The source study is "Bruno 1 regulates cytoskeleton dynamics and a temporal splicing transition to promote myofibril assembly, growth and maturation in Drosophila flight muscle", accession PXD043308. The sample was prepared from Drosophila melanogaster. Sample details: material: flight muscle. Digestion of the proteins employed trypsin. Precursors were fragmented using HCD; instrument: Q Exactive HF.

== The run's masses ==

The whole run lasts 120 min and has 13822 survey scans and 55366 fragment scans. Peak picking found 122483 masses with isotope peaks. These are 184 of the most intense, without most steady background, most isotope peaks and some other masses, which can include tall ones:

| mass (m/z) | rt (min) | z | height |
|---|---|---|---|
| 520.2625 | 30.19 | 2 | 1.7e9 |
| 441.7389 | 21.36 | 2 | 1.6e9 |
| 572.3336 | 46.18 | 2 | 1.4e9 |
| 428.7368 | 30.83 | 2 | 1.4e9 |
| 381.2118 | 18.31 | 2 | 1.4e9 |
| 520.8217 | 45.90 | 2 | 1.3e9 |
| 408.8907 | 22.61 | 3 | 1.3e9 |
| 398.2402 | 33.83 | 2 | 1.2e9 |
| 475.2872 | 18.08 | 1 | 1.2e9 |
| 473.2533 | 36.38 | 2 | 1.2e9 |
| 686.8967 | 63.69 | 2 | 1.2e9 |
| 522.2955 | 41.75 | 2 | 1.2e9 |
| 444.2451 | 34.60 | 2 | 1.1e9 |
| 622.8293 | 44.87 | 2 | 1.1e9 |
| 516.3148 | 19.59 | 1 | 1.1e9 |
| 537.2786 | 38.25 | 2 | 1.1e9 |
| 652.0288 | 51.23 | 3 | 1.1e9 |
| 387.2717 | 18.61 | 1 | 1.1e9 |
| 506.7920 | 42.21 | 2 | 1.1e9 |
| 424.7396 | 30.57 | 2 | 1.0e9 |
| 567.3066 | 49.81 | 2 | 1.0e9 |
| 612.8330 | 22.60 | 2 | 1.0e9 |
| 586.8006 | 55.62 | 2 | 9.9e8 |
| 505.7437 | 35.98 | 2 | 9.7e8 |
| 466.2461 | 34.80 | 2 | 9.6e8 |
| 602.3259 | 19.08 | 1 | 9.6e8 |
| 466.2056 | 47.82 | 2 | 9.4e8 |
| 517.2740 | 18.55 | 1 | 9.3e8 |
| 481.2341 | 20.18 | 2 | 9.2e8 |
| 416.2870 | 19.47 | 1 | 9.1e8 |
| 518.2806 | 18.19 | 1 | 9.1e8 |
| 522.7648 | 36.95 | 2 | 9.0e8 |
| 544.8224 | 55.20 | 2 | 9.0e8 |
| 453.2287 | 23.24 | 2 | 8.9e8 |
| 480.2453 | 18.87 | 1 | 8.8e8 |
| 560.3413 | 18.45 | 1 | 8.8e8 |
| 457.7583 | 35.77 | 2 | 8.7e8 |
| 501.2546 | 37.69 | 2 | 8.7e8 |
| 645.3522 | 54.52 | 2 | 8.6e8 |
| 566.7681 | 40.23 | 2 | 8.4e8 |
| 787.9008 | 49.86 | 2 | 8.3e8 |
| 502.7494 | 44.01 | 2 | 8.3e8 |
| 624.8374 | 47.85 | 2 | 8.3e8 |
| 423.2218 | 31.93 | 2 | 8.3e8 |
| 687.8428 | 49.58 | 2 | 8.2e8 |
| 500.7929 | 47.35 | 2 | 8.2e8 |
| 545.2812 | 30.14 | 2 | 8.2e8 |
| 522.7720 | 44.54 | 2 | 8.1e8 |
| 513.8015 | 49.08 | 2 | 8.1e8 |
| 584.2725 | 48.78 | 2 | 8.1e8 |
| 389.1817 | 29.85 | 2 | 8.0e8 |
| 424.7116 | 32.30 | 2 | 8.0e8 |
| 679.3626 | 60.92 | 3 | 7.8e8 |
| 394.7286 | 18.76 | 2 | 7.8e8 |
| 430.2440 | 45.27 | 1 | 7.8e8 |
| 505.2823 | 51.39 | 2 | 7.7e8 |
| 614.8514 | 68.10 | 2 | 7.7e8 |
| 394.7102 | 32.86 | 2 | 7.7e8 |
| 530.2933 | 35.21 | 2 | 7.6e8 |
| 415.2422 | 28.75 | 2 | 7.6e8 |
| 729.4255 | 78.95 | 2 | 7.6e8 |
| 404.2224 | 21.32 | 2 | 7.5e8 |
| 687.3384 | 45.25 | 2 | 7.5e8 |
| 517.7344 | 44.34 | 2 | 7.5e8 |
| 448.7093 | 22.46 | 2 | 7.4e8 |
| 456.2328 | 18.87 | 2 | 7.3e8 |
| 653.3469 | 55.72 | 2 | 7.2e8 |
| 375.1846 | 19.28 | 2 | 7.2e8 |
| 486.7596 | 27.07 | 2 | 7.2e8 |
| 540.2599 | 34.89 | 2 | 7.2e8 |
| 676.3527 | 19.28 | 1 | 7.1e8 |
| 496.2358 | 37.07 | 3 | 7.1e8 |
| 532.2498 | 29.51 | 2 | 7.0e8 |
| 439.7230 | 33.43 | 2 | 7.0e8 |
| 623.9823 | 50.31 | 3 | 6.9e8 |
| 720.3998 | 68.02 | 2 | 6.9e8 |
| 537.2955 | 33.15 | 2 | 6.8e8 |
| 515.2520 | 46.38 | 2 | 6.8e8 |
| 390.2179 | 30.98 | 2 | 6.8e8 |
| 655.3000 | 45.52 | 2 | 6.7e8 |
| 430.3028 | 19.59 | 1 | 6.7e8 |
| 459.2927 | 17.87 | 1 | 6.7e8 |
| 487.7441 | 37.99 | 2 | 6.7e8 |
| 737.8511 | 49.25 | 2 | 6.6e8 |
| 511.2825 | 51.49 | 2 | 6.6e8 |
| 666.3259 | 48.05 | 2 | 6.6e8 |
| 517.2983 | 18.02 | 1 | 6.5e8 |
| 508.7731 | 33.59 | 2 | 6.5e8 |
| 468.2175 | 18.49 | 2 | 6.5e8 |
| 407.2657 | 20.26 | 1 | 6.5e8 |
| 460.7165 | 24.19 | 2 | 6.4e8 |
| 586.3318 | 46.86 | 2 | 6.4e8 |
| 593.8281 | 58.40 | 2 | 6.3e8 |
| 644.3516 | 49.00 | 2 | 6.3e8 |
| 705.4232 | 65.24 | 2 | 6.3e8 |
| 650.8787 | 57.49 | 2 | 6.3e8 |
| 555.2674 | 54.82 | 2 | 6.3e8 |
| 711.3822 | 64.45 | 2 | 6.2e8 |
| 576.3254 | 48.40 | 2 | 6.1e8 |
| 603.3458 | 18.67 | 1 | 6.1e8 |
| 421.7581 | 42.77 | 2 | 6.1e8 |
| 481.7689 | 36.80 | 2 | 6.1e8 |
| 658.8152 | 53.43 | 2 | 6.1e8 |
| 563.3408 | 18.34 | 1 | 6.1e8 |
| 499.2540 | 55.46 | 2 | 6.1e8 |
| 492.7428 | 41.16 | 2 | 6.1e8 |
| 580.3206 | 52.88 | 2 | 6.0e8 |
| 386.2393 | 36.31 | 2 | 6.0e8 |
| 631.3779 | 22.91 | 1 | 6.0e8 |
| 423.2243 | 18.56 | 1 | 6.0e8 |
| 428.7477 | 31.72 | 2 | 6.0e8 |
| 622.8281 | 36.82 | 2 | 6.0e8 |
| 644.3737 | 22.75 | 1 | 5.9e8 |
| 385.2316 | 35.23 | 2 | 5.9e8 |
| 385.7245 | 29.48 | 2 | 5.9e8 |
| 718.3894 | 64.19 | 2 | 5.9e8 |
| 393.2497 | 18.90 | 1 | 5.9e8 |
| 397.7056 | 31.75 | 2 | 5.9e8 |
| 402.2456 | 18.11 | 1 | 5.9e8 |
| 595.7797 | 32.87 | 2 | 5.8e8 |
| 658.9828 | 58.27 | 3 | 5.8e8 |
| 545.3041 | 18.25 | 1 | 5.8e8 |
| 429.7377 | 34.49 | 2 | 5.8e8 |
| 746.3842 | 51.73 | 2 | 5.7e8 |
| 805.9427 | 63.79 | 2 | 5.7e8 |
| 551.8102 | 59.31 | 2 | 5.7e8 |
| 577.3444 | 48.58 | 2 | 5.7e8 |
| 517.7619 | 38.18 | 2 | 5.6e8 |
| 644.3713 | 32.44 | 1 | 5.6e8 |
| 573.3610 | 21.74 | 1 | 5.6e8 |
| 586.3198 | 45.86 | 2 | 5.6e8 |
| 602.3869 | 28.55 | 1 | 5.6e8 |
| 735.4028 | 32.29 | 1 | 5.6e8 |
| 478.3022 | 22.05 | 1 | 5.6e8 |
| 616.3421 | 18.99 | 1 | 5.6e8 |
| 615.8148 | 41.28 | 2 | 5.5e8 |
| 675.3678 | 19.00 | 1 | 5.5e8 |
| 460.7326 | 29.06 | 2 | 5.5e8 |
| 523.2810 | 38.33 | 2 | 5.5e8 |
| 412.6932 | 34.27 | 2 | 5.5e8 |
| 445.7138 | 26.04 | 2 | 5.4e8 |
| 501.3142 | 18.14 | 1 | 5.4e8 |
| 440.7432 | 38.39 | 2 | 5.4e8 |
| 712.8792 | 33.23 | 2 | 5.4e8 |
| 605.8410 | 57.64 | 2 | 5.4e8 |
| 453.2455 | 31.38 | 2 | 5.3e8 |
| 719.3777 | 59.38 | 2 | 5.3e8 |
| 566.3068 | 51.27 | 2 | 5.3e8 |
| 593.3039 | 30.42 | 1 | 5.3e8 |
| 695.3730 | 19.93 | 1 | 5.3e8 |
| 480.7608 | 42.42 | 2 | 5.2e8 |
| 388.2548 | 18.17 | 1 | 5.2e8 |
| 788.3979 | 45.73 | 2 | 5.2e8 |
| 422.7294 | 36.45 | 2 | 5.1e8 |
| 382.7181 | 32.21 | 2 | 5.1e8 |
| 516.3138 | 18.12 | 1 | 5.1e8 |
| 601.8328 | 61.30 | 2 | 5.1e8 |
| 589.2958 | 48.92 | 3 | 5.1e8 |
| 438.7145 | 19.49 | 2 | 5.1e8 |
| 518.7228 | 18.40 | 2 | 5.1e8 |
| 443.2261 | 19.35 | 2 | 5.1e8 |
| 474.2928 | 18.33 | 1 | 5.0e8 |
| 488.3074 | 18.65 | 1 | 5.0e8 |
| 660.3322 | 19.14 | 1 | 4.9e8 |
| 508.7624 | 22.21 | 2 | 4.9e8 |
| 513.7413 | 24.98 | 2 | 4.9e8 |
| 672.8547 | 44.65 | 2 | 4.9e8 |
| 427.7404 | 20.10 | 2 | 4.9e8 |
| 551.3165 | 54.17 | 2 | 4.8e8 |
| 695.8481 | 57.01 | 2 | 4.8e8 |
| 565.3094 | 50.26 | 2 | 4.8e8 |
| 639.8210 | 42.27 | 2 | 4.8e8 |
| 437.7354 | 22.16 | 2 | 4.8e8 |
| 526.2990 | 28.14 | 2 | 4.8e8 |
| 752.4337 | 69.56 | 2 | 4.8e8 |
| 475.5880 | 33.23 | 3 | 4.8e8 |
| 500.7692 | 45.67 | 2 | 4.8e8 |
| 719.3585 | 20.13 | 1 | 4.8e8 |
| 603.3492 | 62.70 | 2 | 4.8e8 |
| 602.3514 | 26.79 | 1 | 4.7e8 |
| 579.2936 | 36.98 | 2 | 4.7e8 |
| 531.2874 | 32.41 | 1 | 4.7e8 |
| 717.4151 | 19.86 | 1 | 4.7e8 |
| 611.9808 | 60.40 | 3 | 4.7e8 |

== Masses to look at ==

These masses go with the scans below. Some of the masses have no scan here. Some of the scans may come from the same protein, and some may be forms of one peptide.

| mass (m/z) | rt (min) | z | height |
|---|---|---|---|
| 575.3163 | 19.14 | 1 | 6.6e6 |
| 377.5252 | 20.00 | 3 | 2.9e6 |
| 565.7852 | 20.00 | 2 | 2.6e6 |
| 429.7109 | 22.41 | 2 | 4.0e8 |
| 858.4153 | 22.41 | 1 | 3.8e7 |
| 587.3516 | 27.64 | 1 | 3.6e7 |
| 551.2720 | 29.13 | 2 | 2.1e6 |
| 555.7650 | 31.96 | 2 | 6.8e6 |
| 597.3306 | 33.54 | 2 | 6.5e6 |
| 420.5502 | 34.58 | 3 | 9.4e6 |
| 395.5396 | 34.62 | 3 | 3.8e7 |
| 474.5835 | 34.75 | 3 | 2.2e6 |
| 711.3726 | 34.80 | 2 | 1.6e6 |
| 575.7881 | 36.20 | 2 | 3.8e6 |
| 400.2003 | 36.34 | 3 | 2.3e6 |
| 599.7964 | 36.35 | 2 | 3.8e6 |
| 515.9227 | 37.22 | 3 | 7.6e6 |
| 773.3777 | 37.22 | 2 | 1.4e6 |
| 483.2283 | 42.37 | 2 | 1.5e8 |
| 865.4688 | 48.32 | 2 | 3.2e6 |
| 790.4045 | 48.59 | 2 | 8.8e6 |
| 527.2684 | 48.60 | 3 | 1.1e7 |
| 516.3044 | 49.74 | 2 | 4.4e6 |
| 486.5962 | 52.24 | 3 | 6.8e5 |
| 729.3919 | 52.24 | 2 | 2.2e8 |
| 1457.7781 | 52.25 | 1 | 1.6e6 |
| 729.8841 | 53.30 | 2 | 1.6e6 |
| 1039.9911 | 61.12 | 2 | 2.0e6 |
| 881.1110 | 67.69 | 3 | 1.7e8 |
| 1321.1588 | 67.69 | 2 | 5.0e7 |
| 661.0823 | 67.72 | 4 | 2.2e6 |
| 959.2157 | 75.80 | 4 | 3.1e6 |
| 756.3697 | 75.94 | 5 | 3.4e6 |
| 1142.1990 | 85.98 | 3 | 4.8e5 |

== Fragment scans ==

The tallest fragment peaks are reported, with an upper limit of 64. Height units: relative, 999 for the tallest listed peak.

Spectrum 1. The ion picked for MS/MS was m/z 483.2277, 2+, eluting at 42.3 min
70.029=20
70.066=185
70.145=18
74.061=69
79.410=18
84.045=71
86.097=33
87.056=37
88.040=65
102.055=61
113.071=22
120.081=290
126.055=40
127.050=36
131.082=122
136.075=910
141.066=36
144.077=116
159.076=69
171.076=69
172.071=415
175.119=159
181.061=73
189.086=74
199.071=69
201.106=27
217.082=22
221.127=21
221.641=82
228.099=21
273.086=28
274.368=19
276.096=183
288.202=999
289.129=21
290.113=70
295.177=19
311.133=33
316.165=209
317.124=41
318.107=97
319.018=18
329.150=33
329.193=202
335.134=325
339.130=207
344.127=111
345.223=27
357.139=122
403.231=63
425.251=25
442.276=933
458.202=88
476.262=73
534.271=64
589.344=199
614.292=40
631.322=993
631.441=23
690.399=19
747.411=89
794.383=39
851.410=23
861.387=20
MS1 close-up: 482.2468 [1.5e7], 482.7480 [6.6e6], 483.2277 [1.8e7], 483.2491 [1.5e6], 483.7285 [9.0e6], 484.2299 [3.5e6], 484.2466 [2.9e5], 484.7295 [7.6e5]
Sequence: NGYPMDIR [99%]
From: Aconitate hydratase, mitochondrial (mAcon1, Q9VIE8)
What each peak is: imm(P) 70.066 | imm(L/I) 86.097 | a1 87.056 | imm(D) 88.040 | imm(Y) 136.075 | a2 144.077 | b2 172.071 | y1 175.119 | y2 288.202 | y5++ 316.165 | b3-H2O 317.124 | b3-NH3 318.107 | b3 335.134 | int PMD 344.127 | y3 403.231 | y4 534.271 | y5-NH3 614.292 | y5 631.322 | y6 794.383 | y7 851.410
Likely co-fragmented peptide: ESGTFPGRI/2 at m/z 482.25, with b2 217.082 | y3 345.223 | y4 442.276 | y5 589.344 | y7 747.411

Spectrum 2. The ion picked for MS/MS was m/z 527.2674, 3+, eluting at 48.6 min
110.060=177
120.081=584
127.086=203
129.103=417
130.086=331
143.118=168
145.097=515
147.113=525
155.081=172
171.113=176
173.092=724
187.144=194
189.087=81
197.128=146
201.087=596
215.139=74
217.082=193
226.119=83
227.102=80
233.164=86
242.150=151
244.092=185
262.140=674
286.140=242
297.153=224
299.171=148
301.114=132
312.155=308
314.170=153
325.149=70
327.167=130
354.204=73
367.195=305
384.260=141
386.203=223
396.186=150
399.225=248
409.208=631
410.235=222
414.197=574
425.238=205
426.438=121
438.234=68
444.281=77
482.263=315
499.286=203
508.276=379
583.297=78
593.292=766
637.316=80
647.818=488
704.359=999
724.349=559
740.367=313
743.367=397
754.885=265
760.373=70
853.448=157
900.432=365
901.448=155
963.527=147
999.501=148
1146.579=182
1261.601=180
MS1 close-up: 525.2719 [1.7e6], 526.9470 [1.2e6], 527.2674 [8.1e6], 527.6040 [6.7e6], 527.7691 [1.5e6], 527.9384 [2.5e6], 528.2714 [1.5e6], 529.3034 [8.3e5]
Sequence: ATIERDGISEVFDK [90%]
From: Aconitate hydratase, mitochondrial (mAcon1, Q9VIE8)
What each peak is: imm(F) 120.081 | y1-H2O 129.103 | y1-NH3 130.086 | int GI-CO 143.118 | a2 145.097 | y1 147.113 | b2-H2O 155.081 | int GI 171.113 | b2 173.092 | int TI-CO 187.144 | int SE-CO 189.087 | int TI-H2O 197.128 | int TI 215.139 | int SE 217.082 | y2 262.140 | int DGI 286.140 | y3 409.208 | y4 508.276 | y10++ 583.297 | y5 637.316 | y11++ 647.818 | y12++ 704.359 | y6 724.349 | b7 743.367 | y13++ 754.885

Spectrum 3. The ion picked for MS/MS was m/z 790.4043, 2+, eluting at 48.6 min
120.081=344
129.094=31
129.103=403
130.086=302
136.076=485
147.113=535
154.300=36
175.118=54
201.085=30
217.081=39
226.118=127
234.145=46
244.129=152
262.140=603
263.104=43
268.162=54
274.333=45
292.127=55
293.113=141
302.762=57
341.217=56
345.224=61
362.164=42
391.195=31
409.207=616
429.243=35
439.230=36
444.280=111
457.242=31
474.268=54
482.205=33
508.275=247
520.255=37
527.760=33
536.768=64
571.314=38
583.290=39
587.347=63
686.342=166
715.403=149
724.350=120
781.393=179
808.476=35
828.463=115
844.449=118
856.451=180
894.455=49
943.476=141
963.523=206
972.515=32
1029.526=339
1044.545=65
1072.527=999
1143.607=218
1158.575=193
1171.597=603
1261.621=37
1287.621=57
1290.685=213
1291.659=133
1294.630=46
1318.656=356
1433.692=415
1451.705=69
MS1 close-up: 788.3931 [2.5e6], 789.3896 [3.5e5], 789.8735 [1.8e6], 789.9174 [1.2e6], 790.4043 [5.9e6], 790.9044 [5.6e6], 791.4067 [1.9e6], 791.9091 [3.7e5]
The same neutral mass as scan 2, at another charge and at about the same time. The peaks in common include scan 2's y1, y2, y3, y4, y6 and y10++.
Sequence: ATIERDGISEVFDK [99%]
From: Aconitate hydratase, mitochondrial (mAcon1, Q9VIE8)
What each peak is: imm(F) 120.081 | y1-H2O 129.103 | y1-NH3 130.086 | y1 147.113 | int SE 217.081 | y2-H2O 244.129 | y2 262.140 | int FD 263.104 | b3-H2O 268.162 | y3-H2O 391.195 | y3 409.207 | y4 508.275 | b10-H2O++ 527.760 | b10++ 536.768 | b5 571.314 | y10++ 583.290 | b6 686.342 | y6 724.350 | prec-H2O++ 781.393 | b8 856.451 | y8 894.455 | b9 943.476 | b10 1072.527 | b11 1171.597 | y11 1294.630 | b12 1318.656 | b13 1433.692
Likely co-fragmented peptide: GAYEEGQEQLEAVR/2 at m/z 789.87, with y1 175.118 | b3 292.127 | y3 345.224 | y4 474.268 | y5 587.347 | y6 715.403 | y7 844.449 | y8 972.515 | y9 1029.526 | y10 1158.575 | y11 1287.621

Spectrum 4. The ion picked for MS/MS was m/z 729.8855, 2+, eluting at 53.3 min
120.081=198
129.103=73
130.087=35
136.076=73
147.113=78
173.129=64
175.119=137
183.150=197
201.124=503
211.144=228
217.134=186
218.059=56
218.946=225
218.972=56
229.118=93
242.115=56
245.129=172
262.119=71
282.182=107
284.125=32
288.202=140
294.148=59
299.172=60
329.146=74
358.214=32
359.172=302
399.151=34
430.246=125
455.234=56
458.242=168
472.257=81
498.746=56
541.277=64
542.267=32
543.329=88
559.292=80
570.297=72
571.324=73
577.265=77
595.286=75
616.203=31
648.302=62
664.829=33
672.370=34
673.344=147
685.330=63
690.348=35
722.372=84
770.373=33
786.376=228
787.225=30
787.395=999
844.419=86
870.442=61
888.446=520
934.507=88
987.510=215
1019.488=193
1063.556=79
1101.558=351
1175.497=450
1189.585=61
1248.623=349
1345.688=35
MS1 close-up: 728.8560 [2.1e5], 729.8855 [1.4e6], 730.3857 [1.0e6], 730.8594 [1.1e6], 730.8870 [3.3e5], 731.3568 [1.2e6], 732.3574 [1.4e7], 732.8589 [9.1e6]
Sequence: IPFNVTPGSEQ(deam)IR [95%]
From: Aconitate hydratase, mitochondrial (mAcon1, Q9VIE8)
What each peak is: imm(F) 120.081 | int VT-CO 173.129 | y1 175.119 | a2 183.150 | int VT 201.124 | b2 211.144 | int PF-CO 217.134 | int PGS 242.115 | int PF 245.129 | int FN 262.119 | y2 288.202 | b3 358.214 | int PFN 359.172 | b4-NH3 455.234 | int PFNV 458.242 | b4 472.257 | a5 543.329 | int PFNVT 559.292 | b5 571.324 | y12-NH3++ 664.829 | b6 672.370 | y12++ 673.344 | y6 690.348 | y7-NH3 770.373 | y7 787.395 | y8-H2O 870.442 | y8 888.446 | y9 987.510 | y10 1101.558 | y11 1248.623 | y12 1345.688

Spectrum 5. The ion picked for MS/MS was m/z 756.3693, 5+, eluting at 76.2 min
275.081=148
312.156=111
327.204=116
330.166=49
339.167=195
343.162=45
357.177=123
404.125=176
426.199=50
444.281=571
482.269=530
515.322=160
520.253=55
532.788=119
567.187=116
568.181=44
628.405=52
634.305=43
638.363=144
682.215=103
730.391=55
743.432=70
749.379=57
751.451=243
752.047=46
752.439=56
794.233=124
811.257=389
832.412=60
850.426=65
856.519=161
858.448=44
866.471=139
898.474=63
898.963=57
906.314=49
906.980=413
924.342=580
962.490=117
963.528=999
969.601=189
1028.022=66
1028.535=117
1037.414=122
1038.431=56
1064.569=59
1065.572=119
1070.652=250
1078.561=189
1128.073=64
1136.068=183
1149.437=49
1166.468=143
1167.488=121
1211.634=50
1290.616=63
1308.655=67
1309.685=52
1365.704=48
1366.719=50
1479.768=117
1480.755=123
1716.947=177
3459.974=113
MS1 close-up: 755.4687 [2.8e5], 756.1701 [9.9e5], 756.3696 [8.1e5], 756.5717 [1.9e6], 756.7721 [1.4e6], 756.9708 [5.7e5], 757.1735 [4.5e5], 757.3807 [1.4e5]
Sequence: NC(cam)EYDELIEINLDTLEPHVNGPFTPDLGHPISK isolated at M+1 [95%]; NC(cam)EYDELIEIN(deam)LDTLEPHVNGPFTPDLGHPISK [5%]
Deamidation and a 13C precursor both add about 1 Da.
From: Aconitate hydratase, mitochondrial (mAcon1, Q9VIE8)
What each peak is, assuming the first: b2 275.081 | int LDT-H2O 312.156 | int LDT 330.166 | int EIN-H2O 339.167 | int NLD 343.162 | int EIN 357.177 | b3 404.125 | y4 444.281 | y9++ 482.269 | int PDLGH 520.253 | y10++ 532.788 | b4 567.187 | y6 638.363 | b5 682.215 | y7 751.451 | b6-NH3 794.233 | b6 811.257 | y16++ 858.448 | y8 866.471 | y17-NH3++ 898.474 | y17++ 906.980 | b7 924.342 | y18-H2O++ 962.490 | y9 963.528 | y19++ 1028.022 | b8 1037.414 | y10 1064.569 | y10 13C 1065.572 | y20++ 1078.561 | y21++ 1136.068 | b9-NH3 1149.437 | b9 1166.468 | y11 1211.634 | y13 1365.704 | y13 13C 1366.719 | y14 1479.768

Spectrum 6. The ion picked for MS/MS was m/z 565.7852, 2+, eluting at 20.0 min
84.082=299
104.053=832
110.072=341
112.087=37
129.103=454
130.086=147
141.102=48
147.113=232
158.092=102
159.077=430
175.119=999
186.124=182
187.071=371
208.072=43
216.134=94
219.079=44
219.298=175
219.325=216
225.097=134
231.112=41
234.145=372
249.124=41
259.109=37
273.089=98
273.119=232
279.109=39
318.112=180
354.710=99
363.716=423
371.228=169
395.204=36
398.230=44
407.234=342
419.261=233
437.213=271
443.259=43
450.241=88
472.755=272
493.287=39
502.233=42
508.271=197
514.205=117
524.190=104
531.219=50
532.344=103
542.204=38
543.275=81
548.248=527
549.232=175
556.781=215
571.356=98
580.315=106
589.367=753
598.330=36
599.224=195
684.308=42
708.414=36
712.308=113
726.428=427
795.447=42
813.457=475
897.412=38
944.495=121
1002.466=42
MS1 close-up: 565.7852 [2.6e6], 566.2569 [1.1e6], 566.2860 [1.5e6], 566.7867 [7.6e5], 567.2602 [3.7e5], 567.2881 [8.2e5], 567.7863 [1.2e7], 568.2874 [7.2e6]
Sequence: DAMSHGLK(cam)SK [90%]
From: Aconitate hydratase, mitochondrial (mAcon1, Q9VIE8)
What each peak is: imm(K-NH3) 84.082 | imm(M) 104.053 | imm(H) 110.072 | y1-H2O 129.103 | y1-NH3 130.086 | y1 147.113 | a2 159.077 | b2 187.071 | y2-H2O 216.134 | int MS 219.079 | int SH 225.097 | y2 234.145 | b3 318.112 | y6-H2O++ 354.710 | y6++ 363.716 | int SHGL 395.204 | y7-H2O++ 398.230 | y7++ 407.234 | y3 419.261 | int GLK(cam)S 443.259 | y8++ 472.755 | int HGLK(cam) 493.287 | y9++ 508.271 | a5 514.205 | b5-H2O 524.190 | y4 532.344 | b5 542.204 | prec-H2O++ 556.781 | y5-H2O 571.356 | y5 589.367 | b6 599.224 | y6-H2O 708.414 | b7 712.308 | y6 726.428 | y7-H2O 795.447 | y7 813.457 | y8 944.495

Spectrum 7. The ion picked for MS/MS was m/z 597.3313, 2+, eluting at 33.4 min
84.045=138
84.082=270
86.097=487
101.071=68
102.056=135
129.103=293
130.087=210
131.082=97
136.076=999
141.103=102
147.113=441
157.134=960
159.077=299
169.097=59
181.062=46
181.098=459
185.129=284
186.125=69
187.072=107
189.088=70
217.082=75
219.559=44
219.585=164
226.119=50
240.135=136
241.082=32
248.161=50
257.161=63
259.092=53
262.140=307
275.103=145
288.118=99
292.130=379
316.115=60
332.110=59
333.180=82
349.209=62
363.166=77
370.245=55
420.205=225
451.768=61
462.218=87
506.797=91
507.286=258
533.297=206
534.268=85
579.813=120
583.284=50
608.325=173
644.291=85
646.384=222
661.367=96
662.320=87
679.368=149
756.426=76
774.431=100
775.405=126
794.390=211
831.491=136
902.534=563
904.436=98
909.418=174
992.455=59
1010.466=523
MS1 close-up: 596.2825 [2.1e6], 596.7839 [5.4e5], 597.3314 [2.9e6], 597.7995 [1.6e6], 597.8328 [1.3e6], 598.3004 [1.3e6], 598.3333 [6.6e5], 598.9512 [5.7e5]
Sequence: YQAK(cam)ILSADK [90%]
From: Aconitate hydratase, mitochondrial (mAcon1, Q9VIE8)
What each peak is: imm(Q-NH3) 84.045 | imm(K-NH3) 84.082 | imm(L/I) 86.097 | imm(Q) 101.071 | y1-H2O 129.103 | y1-NH3 130.087 | int SA-CO 131.082 | imm(Y) 136.076 | y1 147.113 | int SA 159.077 | int AD 187.072 | int AK(cam) 257.161 | y2 262.140 | b2-NH3 275.103 | b2 292.130 | y3 333.180 | b3 363.166 | int AK(cam)I 370.245 | y4 420.205 | y8++ 451.768 | y9-H2O++ 506.797 | y9-NH3++ 507.286 | y5 533.297 | y6 646.384 | b5 661.367 | y7 831.491 | y8 902.534

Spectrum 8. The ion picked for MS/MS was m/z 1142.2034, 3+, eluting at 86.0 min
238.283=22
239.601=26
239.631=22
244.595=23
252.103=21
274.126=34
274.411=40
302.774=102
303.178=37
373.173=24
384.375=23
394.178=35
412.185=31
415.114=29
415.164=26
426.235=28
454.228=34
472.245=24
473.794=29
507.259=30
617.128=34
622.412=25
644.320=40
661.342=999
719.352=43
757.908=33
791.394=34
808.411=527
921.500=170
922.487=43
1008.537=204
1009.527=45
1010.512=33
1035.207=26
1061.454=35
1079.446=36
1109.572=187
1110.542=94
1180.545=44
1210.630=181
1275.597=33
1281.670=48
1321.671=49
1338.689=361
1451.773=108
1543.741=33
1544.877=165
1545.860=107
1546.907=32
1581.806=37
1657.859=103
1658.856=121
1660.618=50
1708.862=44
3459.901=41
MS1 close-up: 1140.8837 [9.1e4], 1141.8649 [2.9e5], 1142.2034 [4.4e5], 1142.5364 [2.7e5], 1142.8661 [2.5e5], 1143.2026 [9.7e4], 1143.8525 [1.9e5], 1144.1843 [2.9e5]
Sequence: GVDSISC(cam)TGMATIC(cam)NM(ox)GAEIGATTSLFPFNQR isolated at M+2 [80%]; GVDSISC(cam)TGMATIC(cam)N(deam)M(ox)GAEIGATTSLFPFNQR isolated at M+1 [5%]
Deamidation and a 13C precursor both add about 1 Da.
From: Aconitate hydratase, mitochondrial (mAcon1, Q9VIE8)
What each peak is, assuming the first: y2 303.178 | b5-H2O 454.228 | b5 472.245 | y5-NH3 644.320 | y5 661.342 | y6-NH3 791.394 | y6 808.411 | y7 921.500 | y8 1008.537 | b11-H2O 1061.454 | b11 1079.446 | y9 1109.572 | y10 1210.630 | b13-H2O 1275.597 | y11 1281.670 | y12-NH3 1321.671 | y12 1338.689 | y13 1451.773 | y16 1708.862

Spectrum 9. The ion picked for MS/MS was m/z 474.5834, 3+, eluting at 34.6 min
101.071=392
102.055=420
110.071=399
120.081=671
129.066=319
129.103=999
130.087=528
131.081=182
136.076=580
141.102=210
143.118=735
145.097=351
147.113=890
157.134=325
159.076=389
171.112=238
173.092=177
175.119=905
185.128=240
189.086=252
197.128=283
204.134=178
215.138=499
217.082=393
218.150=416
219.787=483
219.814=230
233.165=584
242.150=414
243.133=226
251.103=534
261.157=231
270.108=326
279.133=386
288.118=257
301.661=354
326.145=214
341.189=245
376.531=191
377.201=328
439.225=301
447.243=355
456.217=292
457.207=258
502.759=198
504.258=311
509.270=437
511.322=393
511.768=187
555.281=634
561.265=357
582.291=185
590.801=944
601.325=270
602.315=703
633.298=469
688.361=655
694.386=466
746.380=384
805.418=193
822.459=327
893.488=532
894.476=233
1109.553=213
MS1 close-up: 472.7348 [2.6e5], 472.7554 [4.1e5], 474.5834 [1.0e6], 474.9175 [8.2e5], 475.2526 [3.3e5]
Sequence: AGIASEAQK(cam)YQAK [90%]
From: Aconitate hydratase, mitochondrial (mAcon1, Q9VIE8)
What each peak is: a2 101.071 | imm(E) 102.055 | b2 129.066 | y1-H2O 129.103 | y1-NH3 130.087 | imm(Y) 136.076 | y1 147.113 | y2 218.150 | b3 242.150 | int ASE-H2O 270.108 | int ASE 288.118 | y7++ 447.243 | y8-H2O++ 502.759 | y4 509.270 | y8++ 511.768 | y9++ 555.281 | b7-H2O 582.291 | y10++ 590.801 | y5 694.386 | y6-NH3 805.418 | y6 822.459 | y7 893.488 | y9 1109.553

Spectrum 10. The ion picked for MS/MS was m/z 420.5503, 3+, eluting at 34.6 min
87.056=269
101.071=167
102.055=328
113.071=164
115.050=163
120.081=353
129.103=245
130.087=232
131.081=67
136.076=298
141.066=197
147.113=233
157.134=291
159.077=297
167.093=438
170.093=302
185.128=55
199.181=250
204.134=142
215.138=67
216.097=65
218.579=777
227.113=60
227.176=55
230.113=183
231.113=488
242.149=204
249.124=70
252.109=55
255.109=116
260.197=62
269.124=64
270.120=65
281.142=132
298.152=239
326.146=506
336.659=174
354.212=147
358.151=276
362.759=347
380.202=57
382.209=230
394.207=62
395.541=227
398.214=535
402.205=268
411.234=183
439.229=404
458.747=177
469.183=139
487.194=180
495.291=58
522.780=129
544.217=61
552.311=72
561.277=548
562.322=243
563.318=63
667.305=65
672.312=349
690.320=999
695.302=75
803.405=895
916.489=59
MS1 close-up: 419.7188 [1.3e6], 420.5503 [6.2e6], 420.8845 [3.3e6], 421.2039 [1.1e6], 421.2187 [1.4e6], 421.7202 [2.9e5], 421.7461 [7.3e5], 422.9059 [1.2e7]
Sequence: GGTGAIIEYH(cam)GK [75%]
From: Aconitate hydratase, mitochondrial (mAcon1, Q9VIE8), if the peptide is right
What each peak is: a2 87.056 | imm(E) 102.055 | b2 115.050 | y1-H2O 129.103 | y1-NH3 130.087 | int GT-CO 131.081 | imm(Y) 136.076 | int GT-H2O 141.066 | y1 147.113 | int AI-CO 157.134 | int GT 159.077 | int AI 185.128 | int II-CO 199.181 | y2 204.134 | b3 216.097 | int II 227.176 | int TGA 230.113 | int GAI 242.149 | int H(cam)G 252.109 | b4-H2O 255.109 | y4++ 281.142 | b5-H2O 326.146 | y5-H2O++ 336.659 | int YH(cam) 358.151 | y3-H2O 380.202 | y3 398.214 | y6++ 402.205 | b6-H2O 439.229 | y7++ 458.747 | int EYH(cam)-H2O 469.183 | int EYH(cam) 487.194 | y9++ 522.780 | int EYH(cam)G 544.217 | b7-H2O 552.311 | y4 561.277 | y5-H2O 672.312 | y5 690.320 | y6 803.405 | y7 916.489

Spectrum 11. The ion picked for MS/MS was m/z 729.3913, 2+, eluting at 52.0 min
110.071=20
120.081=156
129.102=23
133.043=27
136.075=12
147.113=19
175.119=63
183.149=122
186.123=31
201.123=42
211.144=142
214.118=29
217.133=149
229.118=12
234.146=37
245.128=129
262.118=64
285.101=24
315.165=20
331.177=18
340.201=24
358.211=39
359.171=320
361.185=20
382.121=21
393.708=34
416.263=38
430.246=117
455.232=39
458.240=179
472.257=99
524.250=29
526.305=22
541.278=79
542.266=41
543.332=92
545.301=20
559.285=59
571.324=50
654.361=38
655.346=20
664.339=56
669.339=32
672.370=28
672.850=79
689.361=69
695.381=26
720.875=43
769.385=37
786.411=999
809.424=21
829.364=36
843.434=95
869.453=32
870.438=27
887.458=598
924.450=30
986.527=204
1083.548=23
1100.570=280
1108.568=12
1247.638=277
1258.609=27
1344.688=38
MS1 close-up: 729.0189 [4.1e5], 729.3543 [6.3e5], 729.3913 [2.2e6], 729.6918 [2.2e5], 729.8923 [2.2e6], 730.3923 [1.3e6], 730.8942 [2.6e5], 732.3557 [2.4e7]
Compared with scan 4, the neutral mass is about 0.99 Da lighter. Shared peaks include that scan's b2, b3, b4, b5, b6 and y1. Shifted by that mass: that scan's y6 to 689.361, y7 to 786.411, y8 to 887.458, y9 to 986.527, y10 to 1100.570.
Sequence: IPFNVTPGSEQIR [99%]
From: Aconitate hydratase, mitochondrial (mAcon1, Q9VIE8)
What each peak is: imm(F) 120.081 | y1 175.119 | a2 183.149 | int NV-CO 186.123 | int VT 201.123 | b2 211.144 | int NV 214.118 | int PF-CO 217.133 | int PF 245.128 | int FN 262.118 | int NVT 315.165 | b3-H2O 340.201 | b3 358.211 | int PFN 359.171 | int FNV 361.185 | y7++ 393.708 | y3 416.263 | b4-NH3 455.232 | int PFNV 458.240 | b4 472.257 | a5 543.332 | y4 545.301 | int PFNVT 559.285 | b5 571.324 | b6-H2O 654.361 | b6-NH3 655.346 | y12-NH3++ 664.339 | b6 672.370 | y12++ 672.850 | y6 689.361 | prec-NH3++ 720.875 | y7-NH3 769.385 | y7 786.411 | b8-NH3 809.424 | y8-H2O 869.453 | y8-NH3 870.438 | y8 887.458 | y9 986.527 | y10-NH3 1083.548 | y10 1100.570 | y11 1247.638 | y12 1344.688

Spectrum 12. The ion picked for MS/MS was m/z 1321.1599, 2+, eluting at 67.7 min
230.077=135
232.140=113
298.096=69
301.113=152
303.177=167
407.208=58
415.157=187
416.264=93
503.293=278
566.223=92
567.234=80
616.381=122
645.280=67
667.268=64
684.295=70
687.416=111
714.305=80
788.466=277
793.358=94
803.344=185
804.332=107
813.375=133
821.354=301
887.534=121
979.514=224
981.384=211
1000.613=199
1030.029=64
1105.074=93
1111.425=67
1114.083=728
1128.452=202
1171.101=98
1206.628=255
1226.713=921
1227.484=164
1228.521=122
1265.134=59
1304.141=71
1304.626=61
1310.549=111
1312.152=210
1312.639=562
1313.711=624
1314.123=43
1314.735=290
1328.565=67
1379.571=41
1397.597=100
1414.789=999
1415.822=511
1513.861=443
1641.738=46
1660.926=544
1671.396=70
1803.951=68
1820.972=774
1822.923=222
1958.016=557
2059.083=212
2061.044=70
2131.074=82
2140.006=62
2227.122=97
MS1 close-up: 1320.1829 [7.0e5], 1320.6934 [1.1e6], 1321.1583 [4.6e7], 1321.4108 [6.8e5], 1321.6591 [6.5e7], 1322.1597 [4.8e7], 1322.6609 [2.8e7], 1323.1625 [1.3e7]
Sequence: NDANPATHC(cam)FVTSPELVTALSIAGR [99%]
From: Aconitate hydratase, mitochondrial (mAcon1, Q9VIE8)
What each peak is: b2 230.077 | y2 232.140 | int HC(cam) 298.096 | b3 301.113 | y3 303.177 | b4 415.157 | y4 416.264 | y5 503.293 | b6-NH3 566.223 | int PATHC(cam) 567.234 | y6 616.381 | b7-NH3 667.268 | b7 684.295 | y7 687.416 | int PATHC(cam)F 714.305 | y8 788.466 | a8 793.358 | b8-H2O 803.344 | b8-NH3 804.332 | b8 821.354 | y9 887.534 | y18++ 979.514 | b9 981.384 | y10 1000.613 | y19++ 1030.029 | y21-H2O++ 1105.074 | b10-NH3 1111.425 | y21++ 1114.083 | b10 1128.452 | y22++ 1171.101 | y23++ 1206.628 | y12 1226.713 | b12-H2O 1310.549 | prec-H2O++ 1312.152 | prec-NH3++ 1312.639 | b12 1328.565 | b13-H2O 1397.597 | y14 1414.789 | y15 1513.861 | y16 1660.926 | y17-NH3 1803.951 | y17 1820.972 | y18 1958.016 | y19 2059.083

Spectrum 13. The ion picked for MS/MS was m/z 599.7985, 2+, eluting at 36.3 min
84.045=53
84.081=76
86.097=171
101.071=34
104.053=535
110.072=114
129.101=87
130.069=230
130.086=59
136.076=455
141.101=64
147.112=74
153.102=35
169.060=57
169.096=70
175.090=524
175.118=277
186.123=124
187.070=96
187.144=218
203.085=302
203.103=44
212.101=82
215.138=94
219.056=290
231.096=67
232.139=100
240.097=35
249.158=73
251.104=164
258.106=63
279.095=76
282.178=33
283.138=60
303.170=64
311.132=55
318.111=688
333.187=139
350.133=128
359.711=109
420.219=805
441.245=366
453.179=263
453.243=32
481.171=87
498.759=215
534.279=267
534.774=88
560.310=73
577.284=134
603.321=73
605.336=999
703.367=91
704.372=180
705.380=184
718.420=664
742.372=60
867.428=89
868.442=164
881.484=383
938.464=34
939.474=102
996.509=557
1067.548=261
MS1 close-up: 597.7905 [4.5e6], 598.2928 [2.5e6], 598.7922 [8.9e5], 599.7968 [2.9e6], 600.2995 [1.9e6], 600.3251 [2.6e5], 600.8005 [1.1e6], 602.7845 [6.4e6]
Sequence: MADYLK(cam)STGR [90%]
From: Aconitate hydratase, mitochondrial (mAcon1, Q9VIE8)
What each peak is: imm(L/I) 86.097 | imm(M) 104.053 | imm(Y) 136.076 | a2 175.090 | y1 175.118 | int AD 187.070 | b2 203.085 | y2 232.139 | int DY-CO 251.104 | int DY 279.095 | y5++ 303.170 | b3 318.111 | y3 333.187 | int ADY 350.133 | y6++ 359.711 | y4 420.219 | y7++ 441.245 | a4 453.179 | b4 481.171 | y8++ 498.759 | y9++ 534.279 | y5 605.336 | y6 718.420 | y7 881.484 | y8 996.509 | y9 1067.548

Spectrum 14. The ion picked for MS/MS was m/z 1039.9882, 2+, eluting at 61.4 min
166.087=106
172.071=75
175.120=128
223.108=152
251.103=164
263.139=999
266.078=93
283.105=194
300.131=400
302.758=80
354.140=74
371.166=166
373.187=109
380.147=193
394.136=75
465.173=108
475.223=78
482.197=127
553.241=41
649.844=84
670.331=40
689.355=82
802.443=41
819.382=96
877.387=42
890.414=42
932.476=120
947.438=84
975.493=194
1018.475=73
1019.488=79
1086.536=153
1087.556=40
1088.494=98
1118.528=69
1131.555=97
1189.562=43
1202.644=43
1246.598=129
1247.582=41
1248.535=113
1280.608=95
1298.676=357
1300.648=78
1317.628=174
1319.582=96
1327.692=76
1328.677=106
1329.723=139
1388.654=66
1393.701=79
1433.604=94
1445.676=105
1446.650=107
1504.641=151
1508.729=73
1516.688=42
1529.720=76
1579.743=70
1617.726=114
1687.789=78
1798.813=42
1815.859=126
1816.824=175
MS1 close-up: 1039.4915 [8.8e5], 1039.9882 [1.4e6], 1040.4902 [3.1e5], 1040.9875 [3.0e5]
Sequence: FGGTVLANAC(cam)GPC(cam)IGQWDR [90%]
From: Aconitate hydratase, mitochondrial (mAcon1, Q9VIE8)
What each peak is: y1 175.120 | y9 1088.494 | y10 1248.535 | y12 1433.604 | y13 1504.641 | y14 1617.726
Likely co-fragmented peptide: NGQAGAADLAYNHYGLAQPF/2 at m/z 1039.49, with y1 166.087 | b2 172.071 | y2 263.139 | b3 300.131 | b4 371.166 | y11 1280.608 | b17 1687.789

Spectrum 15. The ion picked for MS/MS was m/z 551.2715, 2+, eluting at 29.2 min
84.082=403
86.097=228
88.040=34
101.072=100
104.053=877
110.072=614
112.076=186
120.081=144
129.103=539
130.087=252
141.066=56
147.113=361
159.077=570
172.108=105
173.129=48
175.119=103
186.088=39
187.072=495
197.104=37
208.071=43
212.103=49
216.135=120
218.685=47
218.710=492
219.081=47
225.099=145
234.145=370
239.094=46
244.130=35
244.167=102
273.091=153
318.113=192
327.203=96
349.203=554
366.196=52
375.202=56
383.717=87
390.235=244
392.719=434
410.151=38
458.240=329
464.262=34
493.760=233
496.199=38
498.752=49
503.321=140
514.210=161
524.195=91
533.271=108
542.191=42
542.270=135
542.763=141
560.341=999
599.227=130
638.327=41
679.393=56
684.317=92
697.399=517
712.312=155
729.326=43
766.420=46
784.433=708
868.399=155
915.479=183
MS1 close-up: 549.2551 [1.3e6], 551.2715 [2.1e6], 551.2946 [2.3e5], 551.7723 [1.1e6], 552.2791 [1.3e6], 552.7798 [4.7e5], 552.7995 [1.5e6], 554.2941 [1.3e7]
Relative to scan 6, this peptide measures about 29.03 Da lighter. Shared peaks include scan 6's b2, b3, b6, b7, y1 and y2. Moved by the same mass, divided by the ion's charge: scan 6's y3 to 390.235, y4 to 503.321, y5 to 560.341, y6 to 697.399, y6++ to 349.203.
Sequence: DAMSHGLK(fo)SK [90%]
From: Aconitate hydratase, mitochondrial (mAcon1, Q9VIE8)
What each peak is: imm(K-NH3) 84.082 | imm(L/I) 86.097 | a1 88.040 | imm(M) 104.053 | imm(H) 110.072 | y1-H2O 129.103 | y1-NH3 130.087 | y1 147.113 | a2 159.077 | b2 187.072 | int SH-CO 197.104 | y2-H2O 216.135 | int MS 219.081 | int SH 225.099 | y2 234.145 | int K(fo)S 244.130 | b3 318.113 | int GLK(fo) 327.203 | y6++ 349.203 | y7-H2O++ 383.717 | y3 390.235 | y7++ 392.719 | y8++ 458.240 | int HGLK(fo) 464.262 | y9++ 493.760 | y4 503.321 | b5-H2O 524.195 | prec-H2O++ 542.270 | prec-NH3++ 542.763 | y5 560.341 | b6 599.227 | y6-H2O 679.393 | a7 684.317 | y6 697.399 | b7 712.312 | y7-H2O 766.420 | y7 784.433 | b8 868.399 | y8 915.479

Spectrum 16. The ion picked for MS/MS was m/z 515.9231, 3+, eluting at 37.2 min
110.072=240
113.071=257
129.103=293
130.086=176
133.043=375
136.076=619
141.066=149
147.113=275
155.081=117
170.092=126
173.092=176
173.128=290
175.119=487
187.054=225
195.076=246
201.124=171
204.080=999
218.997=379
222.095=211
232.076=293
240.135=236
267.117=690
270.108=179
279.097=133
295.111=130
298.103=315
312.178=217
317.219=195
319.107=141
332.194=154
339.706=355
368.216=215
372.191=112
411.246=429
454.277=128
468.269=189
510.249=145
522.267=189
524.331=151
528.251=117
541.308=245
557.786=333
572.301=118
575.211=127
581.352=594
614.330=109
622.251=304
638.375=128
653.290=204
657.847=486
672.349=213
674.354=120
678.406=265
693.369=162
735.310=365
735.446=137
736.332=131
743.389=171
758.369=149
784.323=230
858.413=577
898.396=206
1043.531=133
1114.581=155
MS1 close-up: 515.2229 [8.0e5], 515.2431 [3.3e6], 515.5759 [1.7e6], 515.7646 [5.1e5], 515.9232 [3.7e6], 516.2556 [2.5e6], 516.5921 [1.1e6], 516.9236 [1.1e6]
Sequence: C(cam)ASIAK(cam)DAMSHGLK [90%]
From: Aconitate hydratase, mitochondrial (mAcon1, Q9VIE8)
What each peak is: imm(H) 110.072 | y1-H2O 129.103 | y1-NH3 130.086 | a1 133.043 | y1 147.113 | a2 204.080 | b2 232.076 | y3 317.219 | b3 319.107 | y4 454.277 | prec-NH3+++ 510.249 | y9++ 522.267 | y5 541.308 | y10++ 557.786 | y11++ 614.330 | y12++ 657.847 | y6 672.349 | y13++ 693.369 | y7 743.389 | y8 858.413 | y9 1043.531 | y10 1114.581

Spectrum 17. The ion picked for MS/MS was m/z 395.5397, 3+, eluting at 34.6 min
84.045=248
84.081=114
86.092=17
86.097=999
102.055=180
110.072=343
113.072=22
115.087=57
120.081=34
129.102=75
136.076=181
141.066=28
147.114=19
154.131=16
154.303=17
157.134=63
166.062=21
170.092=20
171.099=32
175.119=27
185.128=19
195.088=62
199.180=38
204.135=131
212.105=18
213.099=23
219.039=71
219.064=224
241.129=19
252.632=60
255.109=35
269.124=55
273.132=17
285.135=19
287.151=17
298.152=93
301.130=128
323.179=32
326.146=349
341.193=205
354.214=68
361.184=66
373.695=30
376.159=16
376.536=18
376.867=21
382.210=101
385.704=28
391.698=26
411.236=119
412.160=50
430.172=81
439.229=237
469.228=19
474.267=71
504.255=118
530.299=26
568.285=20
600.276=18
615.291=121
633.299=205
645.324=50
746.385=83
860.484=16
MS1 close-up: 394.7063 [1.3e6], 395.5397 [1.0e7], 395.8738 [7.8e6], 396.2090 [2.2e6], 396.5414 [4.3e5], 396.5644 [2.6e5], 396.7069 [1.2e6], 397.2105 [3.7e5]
Sequence: GGT(-h2o)GAIIEYHGK [80%]
From: Aconitate hydratase, mitochondrial (mAcon1, Q9VIE8), if the peptide is right
What each peak is: imm(E-H2O) 84.045 | imm(K-NH3) 84.081 | imm(L/I) 86.097 | imm(E) 102.055 | imm(H) 110.072 | int GT(-h2o)-CO 113.072 | y1-H2O 129.102 | imm(Y) 136.076 | int GT(-h2o) 141.066 | y1 147.114 | int AI-CO 157.134 | a3 170.092 | y3++ 171.099 | int AI 185.128 | int HG 195.088 | y2 204.135 | int T(-h2o)GA 212.105 | y4++ 252.632 | b4 255.109 | int GT(-h2o)GA 269.124 | int YH-CO 273.132 | a5 298.152 | int YH 301.130 | b5 326.146 | y3 341.193 | y6++ 373.695 | y11+++ 376.536 | y11+++ 13C 376.867 | a6 411.236 | int EYH-H2O 412.160 | int EYH 430.172 | b6 439.229 | y4 504.255 | y5-H2O 615.291 | y5 633.299 | y6 746.385

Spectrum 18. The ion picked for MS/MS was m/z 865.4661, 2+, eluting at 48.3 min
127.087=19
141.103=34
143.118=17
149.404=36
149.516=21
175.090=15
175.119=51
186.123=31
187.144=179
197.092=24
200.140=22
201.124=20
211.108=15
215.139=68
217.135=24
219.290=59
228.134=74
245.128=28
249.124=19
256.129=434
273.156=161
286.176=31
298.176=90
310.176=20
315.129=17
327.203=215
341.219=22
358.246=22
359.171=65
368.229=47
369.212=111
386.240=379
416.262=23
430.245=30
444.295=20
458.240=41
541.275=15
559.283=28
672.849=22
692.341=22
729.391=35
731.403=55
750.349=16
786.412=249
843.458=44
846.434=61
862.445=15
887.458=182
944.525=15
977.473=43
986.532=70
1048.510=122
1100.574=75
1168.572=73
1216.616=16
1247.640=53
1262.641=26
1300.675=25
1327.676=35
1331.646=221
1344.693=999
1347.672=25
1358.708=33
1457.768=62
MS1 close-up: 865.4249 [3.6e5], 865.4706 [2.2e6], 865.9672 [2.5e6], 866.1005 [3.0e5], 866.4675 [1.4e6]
Relative to scan 11, this peptide measures about 272.15 Da heavier. Recurring here: that scan's y3, y7, y8, y9, y10, y11, y12 and y12++. Moved by the same mass: scan 11's b6 to 944.525 (b8 here).
Sequence: SK(cam)IPFNVTPGSEQIR [70%]
From: Aconitate hydratase, mitochondrial (mAcon1, Q9VIE8), if the peptide is right
What each peak is: y1 175.119 | int VT 201.124 | int PF-CO 217.135 | int PF 245.128 | b2-NH3 256.129 | b2 273.156 | int VTP 298.176 | a3 358.246 | int PFN 359.171 | b3-H2O 368.229 | b3-NH3 369.212 | b3 386.240 | y3 416.262 | int PFNV 458.240 | y12++ 672.849 | y13++ 729.391 | y7 786.412 | y8 887.458 | b8 944.525 | y9 986.532 | y10 1100.574 | y11 1247.640 | y12-NH3 1327.676 | y12 1344.693 | y13 1457.768

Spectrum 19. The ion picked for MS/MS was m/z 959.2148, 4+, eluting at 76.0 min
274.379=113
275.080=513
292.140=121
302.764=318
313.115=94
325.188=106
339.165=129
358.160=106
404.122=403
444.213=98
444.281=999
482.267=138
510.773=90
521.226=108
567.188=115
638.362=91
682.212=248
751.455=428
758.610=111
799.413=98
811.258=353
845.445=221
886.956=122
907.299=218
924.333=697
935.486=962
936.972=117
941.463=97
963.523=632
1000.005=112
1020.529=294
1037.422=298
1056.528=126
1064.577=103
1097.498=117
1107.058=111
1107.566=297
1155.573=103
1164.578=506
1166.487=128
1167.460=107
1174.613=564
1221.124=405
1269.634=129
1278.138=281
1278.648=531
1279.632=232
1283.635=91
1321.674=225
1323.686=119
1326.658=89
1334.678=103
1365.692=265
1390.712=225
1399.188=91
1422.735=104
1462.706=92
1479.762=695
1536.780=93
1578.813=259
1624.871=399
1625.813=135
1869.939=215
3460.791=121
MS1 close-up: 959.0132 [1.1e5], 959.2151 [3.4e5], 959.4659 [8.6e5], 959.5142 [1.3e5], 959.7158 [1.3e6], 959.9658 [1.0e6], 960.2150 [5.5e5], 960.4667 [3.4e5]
Sequence: NC(cam)EYDELIEINLDTLEPH(cam)VNGPFTPDLGHPISK [70%]
From: Aconitate hydratase, mitochondrial (mAcon1, Q9VIE8), if the peptide is right
What each peak is: b2 275.080 | int PH(cam) 292.140 | int DEL 358.160 | b3 404.122 | y4 444.281 | y9++ 482.267 | int YDEL 521.226 | b4 567.188 | y6 638.362 | b5 682.212 | y7 751.455 | b6 811.258 | y16++ 886.956 | b7-NH3 907.299 | b7 924.333 | y17++ 935.486 | y9 963.523 | y18++ 1000.005 | b8 1037.422 | y19++ 1056.528 | y10 1064.577 | y20++ 1107.058 | y21-H2O++ 1155.573 | y21++ 1164.578 | b9 1166.487 | y22++ 1221.124 | y23-NH3++ 1269.634 | y23++ 1278.138 | y23++ 13C 1278.648 | y24++ 1334.678 | y13 1365.692 | y25-NH3++ 1390.712 | y25++ 1399.188 | y14-NH3 1462.706 | y14 1479.762 | y15 1578.813 | y29-NH3++ 1625.813 | y17 1869.939

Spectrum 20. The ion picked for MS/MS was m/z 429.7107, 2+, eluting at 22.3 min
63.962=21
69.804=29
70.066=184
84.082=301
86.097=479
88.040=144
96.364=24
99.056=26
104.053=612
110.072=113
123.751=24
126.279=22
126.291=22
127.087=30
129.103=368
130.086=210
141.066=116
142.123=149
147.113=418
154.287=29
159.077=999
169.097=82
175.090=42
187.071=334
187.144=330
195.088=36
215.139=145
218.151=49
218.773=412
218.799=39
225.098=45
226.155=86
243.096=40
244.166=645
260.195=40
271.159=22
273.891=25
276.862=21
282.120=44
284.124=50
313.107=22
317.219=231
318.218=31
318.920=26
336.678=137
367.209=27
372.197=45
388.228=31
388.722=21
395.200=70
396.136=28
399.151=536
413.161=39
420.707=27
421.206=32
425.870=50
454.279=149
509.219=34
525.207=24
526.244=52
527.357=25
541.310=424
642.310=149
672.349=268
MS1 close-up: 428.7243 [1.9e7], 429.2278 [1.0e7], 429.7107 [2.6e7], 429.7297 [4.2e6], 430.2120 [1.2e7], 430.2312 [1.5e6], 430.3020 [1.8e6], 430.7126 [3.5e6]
Against scan 6, this peptide measures about 272.15 Da lighter. Recurring here: scan 6's b2 and y1. Moved by the same mass, divided by the ion's charge: that scan's y4 to 260.195 (y2 here), y5 to 317.219 (y3 here), y6 to 454.279 (y4 here), y7 to 541.310 (y5 here), y7++ to 271.159 (y5++ here).
Sequence: DAMSHGLK [99%]
From: Aconitate hydratase, mitochondrial (mAcon1, Q9VIE8)
What each peak is: imm(K-NH3) 84.082 | imm(L/I) 86.097 | a1 88.040 | imm(M) 104.053 | imm(H) 110.072 | y1-H2O 129.103 | y1-NH3 130.086 | y1 147.113 | a2 159.077 | b2 187.071 | int HG 195.088 | int SH 225.098 | y2 260.195 | y5++ 271.159 | int SHG 282.120 | y3 317.219 | y6++ 336.678 | y7++ 372.197 | int MSHG 413.161 | prec-H2O++ 420.707 | y4 454.279 | y5 541.310 | y6 672.349

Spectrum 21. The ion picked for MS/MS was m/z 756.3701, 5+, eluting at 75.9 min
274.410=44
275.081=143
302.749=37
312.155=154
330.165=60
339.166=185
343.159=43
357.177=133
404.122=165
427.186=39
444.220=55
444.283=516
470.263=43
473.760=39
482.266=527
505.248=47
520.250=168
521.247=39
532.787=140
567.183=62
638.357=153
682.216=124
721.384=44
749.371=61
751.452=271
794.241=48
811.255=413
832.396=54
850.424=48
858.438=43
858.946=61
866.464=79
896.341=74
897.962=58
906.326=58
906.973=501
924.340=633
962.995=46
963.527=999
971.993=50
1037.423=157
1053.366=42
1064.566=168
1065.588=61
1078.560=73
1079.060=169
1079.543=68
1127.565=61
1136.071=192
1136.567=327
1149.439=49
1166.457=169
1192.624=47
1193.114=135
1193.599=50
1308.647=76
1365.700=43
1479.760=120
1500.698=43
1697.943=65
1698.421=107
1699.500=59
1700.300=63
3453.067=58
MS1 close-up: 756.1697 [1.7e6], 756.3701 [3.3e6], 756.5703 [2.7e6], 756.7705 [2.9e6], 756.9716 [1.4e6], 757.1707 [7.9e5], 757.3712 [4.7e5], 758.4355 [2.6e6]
Sequence: NC(cam)EYDELIEINLDTLEPHVNGPFTPDLGHPISK isolated at M+1 [95%]
From: Aconitate hydratase, mitochondrial (mAcon1, Q9VIE8)
What each peak is: b2 275.081 | int LDT-H2O 312.155 | int LDT 330.165 | int EIN-H2O 339.166 | int NLD 343.159 | int EIN 357.177 | b3 404.122 | y4 444.283 | int IEIN 470.263 | y9-NH3++ 473.760 | y9++ 482.266 | int PHVNG 505.248 | int PDLGH 520.250 | y10++ 532.787 | b4 567.183 | y6 638.357 | b5 682.216 | y7 751.452 | b6-NH3 794.241 | b6 811.255 | y16++ 858.438 | y16++ 13C 858.946 | y8 866.464 | a7 896.341 | y17-H2O++ 897.962 | b7-H2O 906.326 | y17++ 906.973 | b7 924.340 | y18-NH3++ 962.995 | y9 963.527 | b8 1037.423 | y10 1064.566 | y20++ 1078.560 | y20++ 13C 1079.060 | y21-NH3++ 1127.565 | y21++ 1136.071 | y21++ 13C 1136.567 | b9-NH3 1149.439 | b9 1166.457 | y22++ 1192.624 | y13 1365.700 | y14 1479.760

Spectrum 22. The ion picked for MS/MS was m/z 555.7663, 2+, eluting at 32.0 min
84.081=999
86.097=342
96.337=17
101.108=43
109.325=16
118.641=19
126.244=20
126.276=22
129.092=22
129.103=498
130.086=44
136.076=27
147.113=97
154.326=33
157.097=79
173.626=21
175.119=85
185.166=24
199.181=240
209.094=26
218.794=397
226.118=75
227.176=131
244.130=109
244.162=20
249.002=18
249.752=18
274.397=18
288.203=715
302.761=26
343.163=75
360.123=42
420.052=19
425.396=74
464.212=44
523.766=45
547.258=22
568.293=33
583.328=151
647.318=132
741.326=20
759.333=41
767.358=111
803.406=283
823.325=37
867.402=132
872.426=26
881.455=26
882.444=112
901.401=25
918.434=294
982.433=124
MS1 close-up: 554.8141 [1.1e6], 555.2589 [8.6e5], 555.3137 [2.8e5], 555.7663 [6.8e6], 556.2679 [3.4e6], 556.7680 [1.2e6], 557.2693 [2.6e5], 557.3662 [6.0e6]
Sequence: KN(deam)GYPM(ox)DIR [99%]
From: Aconitate hydratase, mitochondrial (mAcon1, Q9VIE8)
What each peak is: imm(K-NH3) 84.081 | imm(L/I) 86.097 | a1 101.108 | imm(Y) 136.076 | y1 175.119 | b2-H2O 226.118 | b2 244.130 | y2 288.203 | int PM(ox)D 360.123 | b4 464.212 | prec-CH4SO++ 523.766 | prec-NH3++ 547.258 | y5 647.318 | b7-CH4SO 759.333 | y7-CH4SO 803.406 | b7 823.325 | y7 867.402 | y8-CH4SO 918.434 | y8 982.433

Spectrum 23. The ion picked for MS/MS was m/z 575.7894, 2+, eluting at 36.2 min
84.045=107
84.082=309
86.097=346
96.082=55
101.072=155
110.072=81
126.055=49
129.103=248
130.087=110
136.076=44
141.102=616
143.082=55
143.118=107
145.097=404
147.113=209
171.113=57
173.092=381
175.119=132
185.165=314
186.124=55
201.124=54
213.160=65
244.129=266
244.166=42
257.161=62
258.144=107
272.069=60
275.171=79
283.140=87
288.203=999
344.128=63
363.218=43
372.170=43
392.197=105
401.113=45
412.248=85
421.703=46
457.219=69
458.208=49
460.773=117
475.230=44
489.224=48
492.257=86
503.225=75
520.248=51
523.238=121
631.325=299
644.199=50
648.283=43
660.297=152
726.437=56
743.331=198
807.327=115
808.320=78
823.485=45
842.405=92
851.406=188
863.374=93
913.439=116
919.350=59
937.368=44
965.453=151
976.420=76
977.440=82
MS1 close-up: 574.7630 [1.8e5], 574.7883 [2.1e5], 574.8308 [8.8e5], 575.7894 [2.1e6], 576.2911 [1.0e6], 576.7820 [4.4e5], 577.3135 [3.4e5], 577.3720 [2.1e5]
Relative to scan 1, the neutral mass is about 185.12 Da heavier. Recurring here: that scan's y1, y2, y5 and y7. Shifted by that mass: scan 1's b3 to 520.248 (b4 here).
Sequence: K(cam)NGYPMDIR [85%]
From: Aconitate hydratase, mitochondrial (mAcon1, Q9VIE8)
What each peak is: imm(L/I) 86.097 | imm(Y) 136.076 | y1 175.119 | b2-NH3 283.140 | y2 288.203 | int PMD 344.128 | a4 492.257 | b4-NH3 503.225 | b4 520.248 | y5 631.325 | y7 851.406 | b7 863.374 | y8 965.453

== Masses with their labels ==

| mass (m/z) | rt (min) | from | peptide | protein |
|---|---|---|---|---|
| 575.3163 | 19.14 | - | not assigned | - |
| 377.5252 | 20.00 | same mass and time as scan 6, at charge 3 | DAMSHGLK(cam)SK | mAcon1 |
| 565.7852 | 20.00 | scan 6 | DAMSHGLK(cam)SK | mAcon1 |
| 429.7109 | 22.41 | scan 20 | DAMSHGLK | mAcon1 |
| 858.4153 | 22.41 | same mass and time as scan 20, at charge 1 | DAMSHGLK | mAcon1 |
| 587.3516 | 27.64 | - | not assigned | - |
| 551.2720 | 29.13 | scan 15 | DAMSHGLK(fo)SK | mAcon1 |
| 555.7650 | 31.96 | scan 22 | KN(deam)GYPM(ox)DIR | mAcon1 |
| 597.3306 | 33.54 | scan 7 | YQAK(cam)ILSADK | mAcon1 |
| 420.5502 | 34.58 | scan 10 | GGTGAIIEYH(cam)GK (uncertain) | mAcon1, if the peptide is right |
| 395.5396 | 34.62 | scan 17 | GGT(-h2o)GAIIEYHGK (uncertain) | mAcon1, if the peptide is right |
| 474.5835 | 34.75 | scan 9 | AGIASEAQK(cam)YQAK | mAcon1 |
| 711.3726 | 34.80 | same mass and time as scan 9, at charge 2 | AGIASEAQK(cam)YQAK | mAcon1 |
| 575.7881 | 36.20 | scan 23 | K(cam)NGYPMDIR | mAcon1 |
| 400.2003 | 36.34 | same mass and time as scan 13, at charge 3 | MADYLK(cam)STGR | mAcon1 |
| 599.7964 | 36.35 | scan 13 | MADYLK(cam)STGR | mAcon1 |
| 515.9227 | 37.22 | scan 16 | C(cam)ASIAK(cam)DAMSHGLK | mAcon1 |
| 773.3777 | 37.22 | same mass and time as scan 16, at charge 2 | C(cam)ASIAK(cam)DAMSHGLK | mAcon1 |
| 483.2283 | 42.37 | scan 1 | NGYPMDIR | mAcon1 |
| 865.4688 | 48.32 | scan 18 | SK(cam)IPFNVTPGSEQIR (uncertain) | mAcon1, if the peptide is right |
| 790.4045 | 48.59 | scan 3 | ATIERDGISEVFDK | mAcon1 |
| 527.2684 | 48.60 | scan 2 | ATIERDGISEVFDK | mAcon1 |
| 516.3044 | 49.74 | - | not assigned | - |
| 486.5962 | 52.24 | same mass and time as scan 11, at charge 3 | IPFNVTPGSEQIR | mAcon1 |
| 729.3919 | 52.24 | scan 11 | IPFNVTPGSEQIR | mAcon1 |
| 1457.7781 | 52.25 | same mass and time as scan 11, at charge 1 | IPFNVTPGSEQIR | mAcon1 |
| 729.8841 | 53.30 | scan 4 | IPFNVTPGSEQ(deam)IR | mAcon1 |
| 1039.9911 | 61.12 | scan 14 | FGGTVLANAC(cam)GPC(cam)IGQWDR | mAcon1 |
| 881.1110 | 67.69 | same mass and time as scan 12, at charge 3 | NDANPATHC(cam)FVTSPELVTALSIAGR | mAcon1 |
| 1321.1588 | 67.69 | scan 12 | NDANPATHC(cam)FVTSPELVTALSIAGR | mAcon1 |
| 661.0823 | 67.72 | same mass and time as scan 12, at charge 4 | NDANPATHC(cam)FVTSPELVTALSIAGR | mAcon1 |
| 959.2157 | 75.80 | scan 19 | NC(cam)EYDELIEINLDTLEPH(cam)VNGPFTPDLGHPISK (uncertain) | mAcon1, if the peptide is right |
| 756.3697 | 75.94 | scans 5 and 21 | NC(cam)EYDELIEINLDTLEPHVNGPFTPDLGHPISK isolated at M+1 | mAcon1 |
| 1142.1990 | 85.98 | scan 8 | GVDSISC(cam)TGMATIC(cam)NM(ox)GAEIGATTSLFPFNQR isolated at M+2 (uncertain) | mAcon1 |

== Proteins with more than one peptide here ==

- Scans 1, 2, 3, 4, 5, 6, 7, 8, 9, 11, 12, 13, 14, 15, 16, 20, 21, 22 and 23: 14 peptides of Aconitate hydratase, mitochondrial (mAcon1, Q9VIE8). These scans cover residues 278-371, 378-386, 404-465 and 488-512 of its 787 residues. Scans 10, 17, 18 and 19 may belong here too.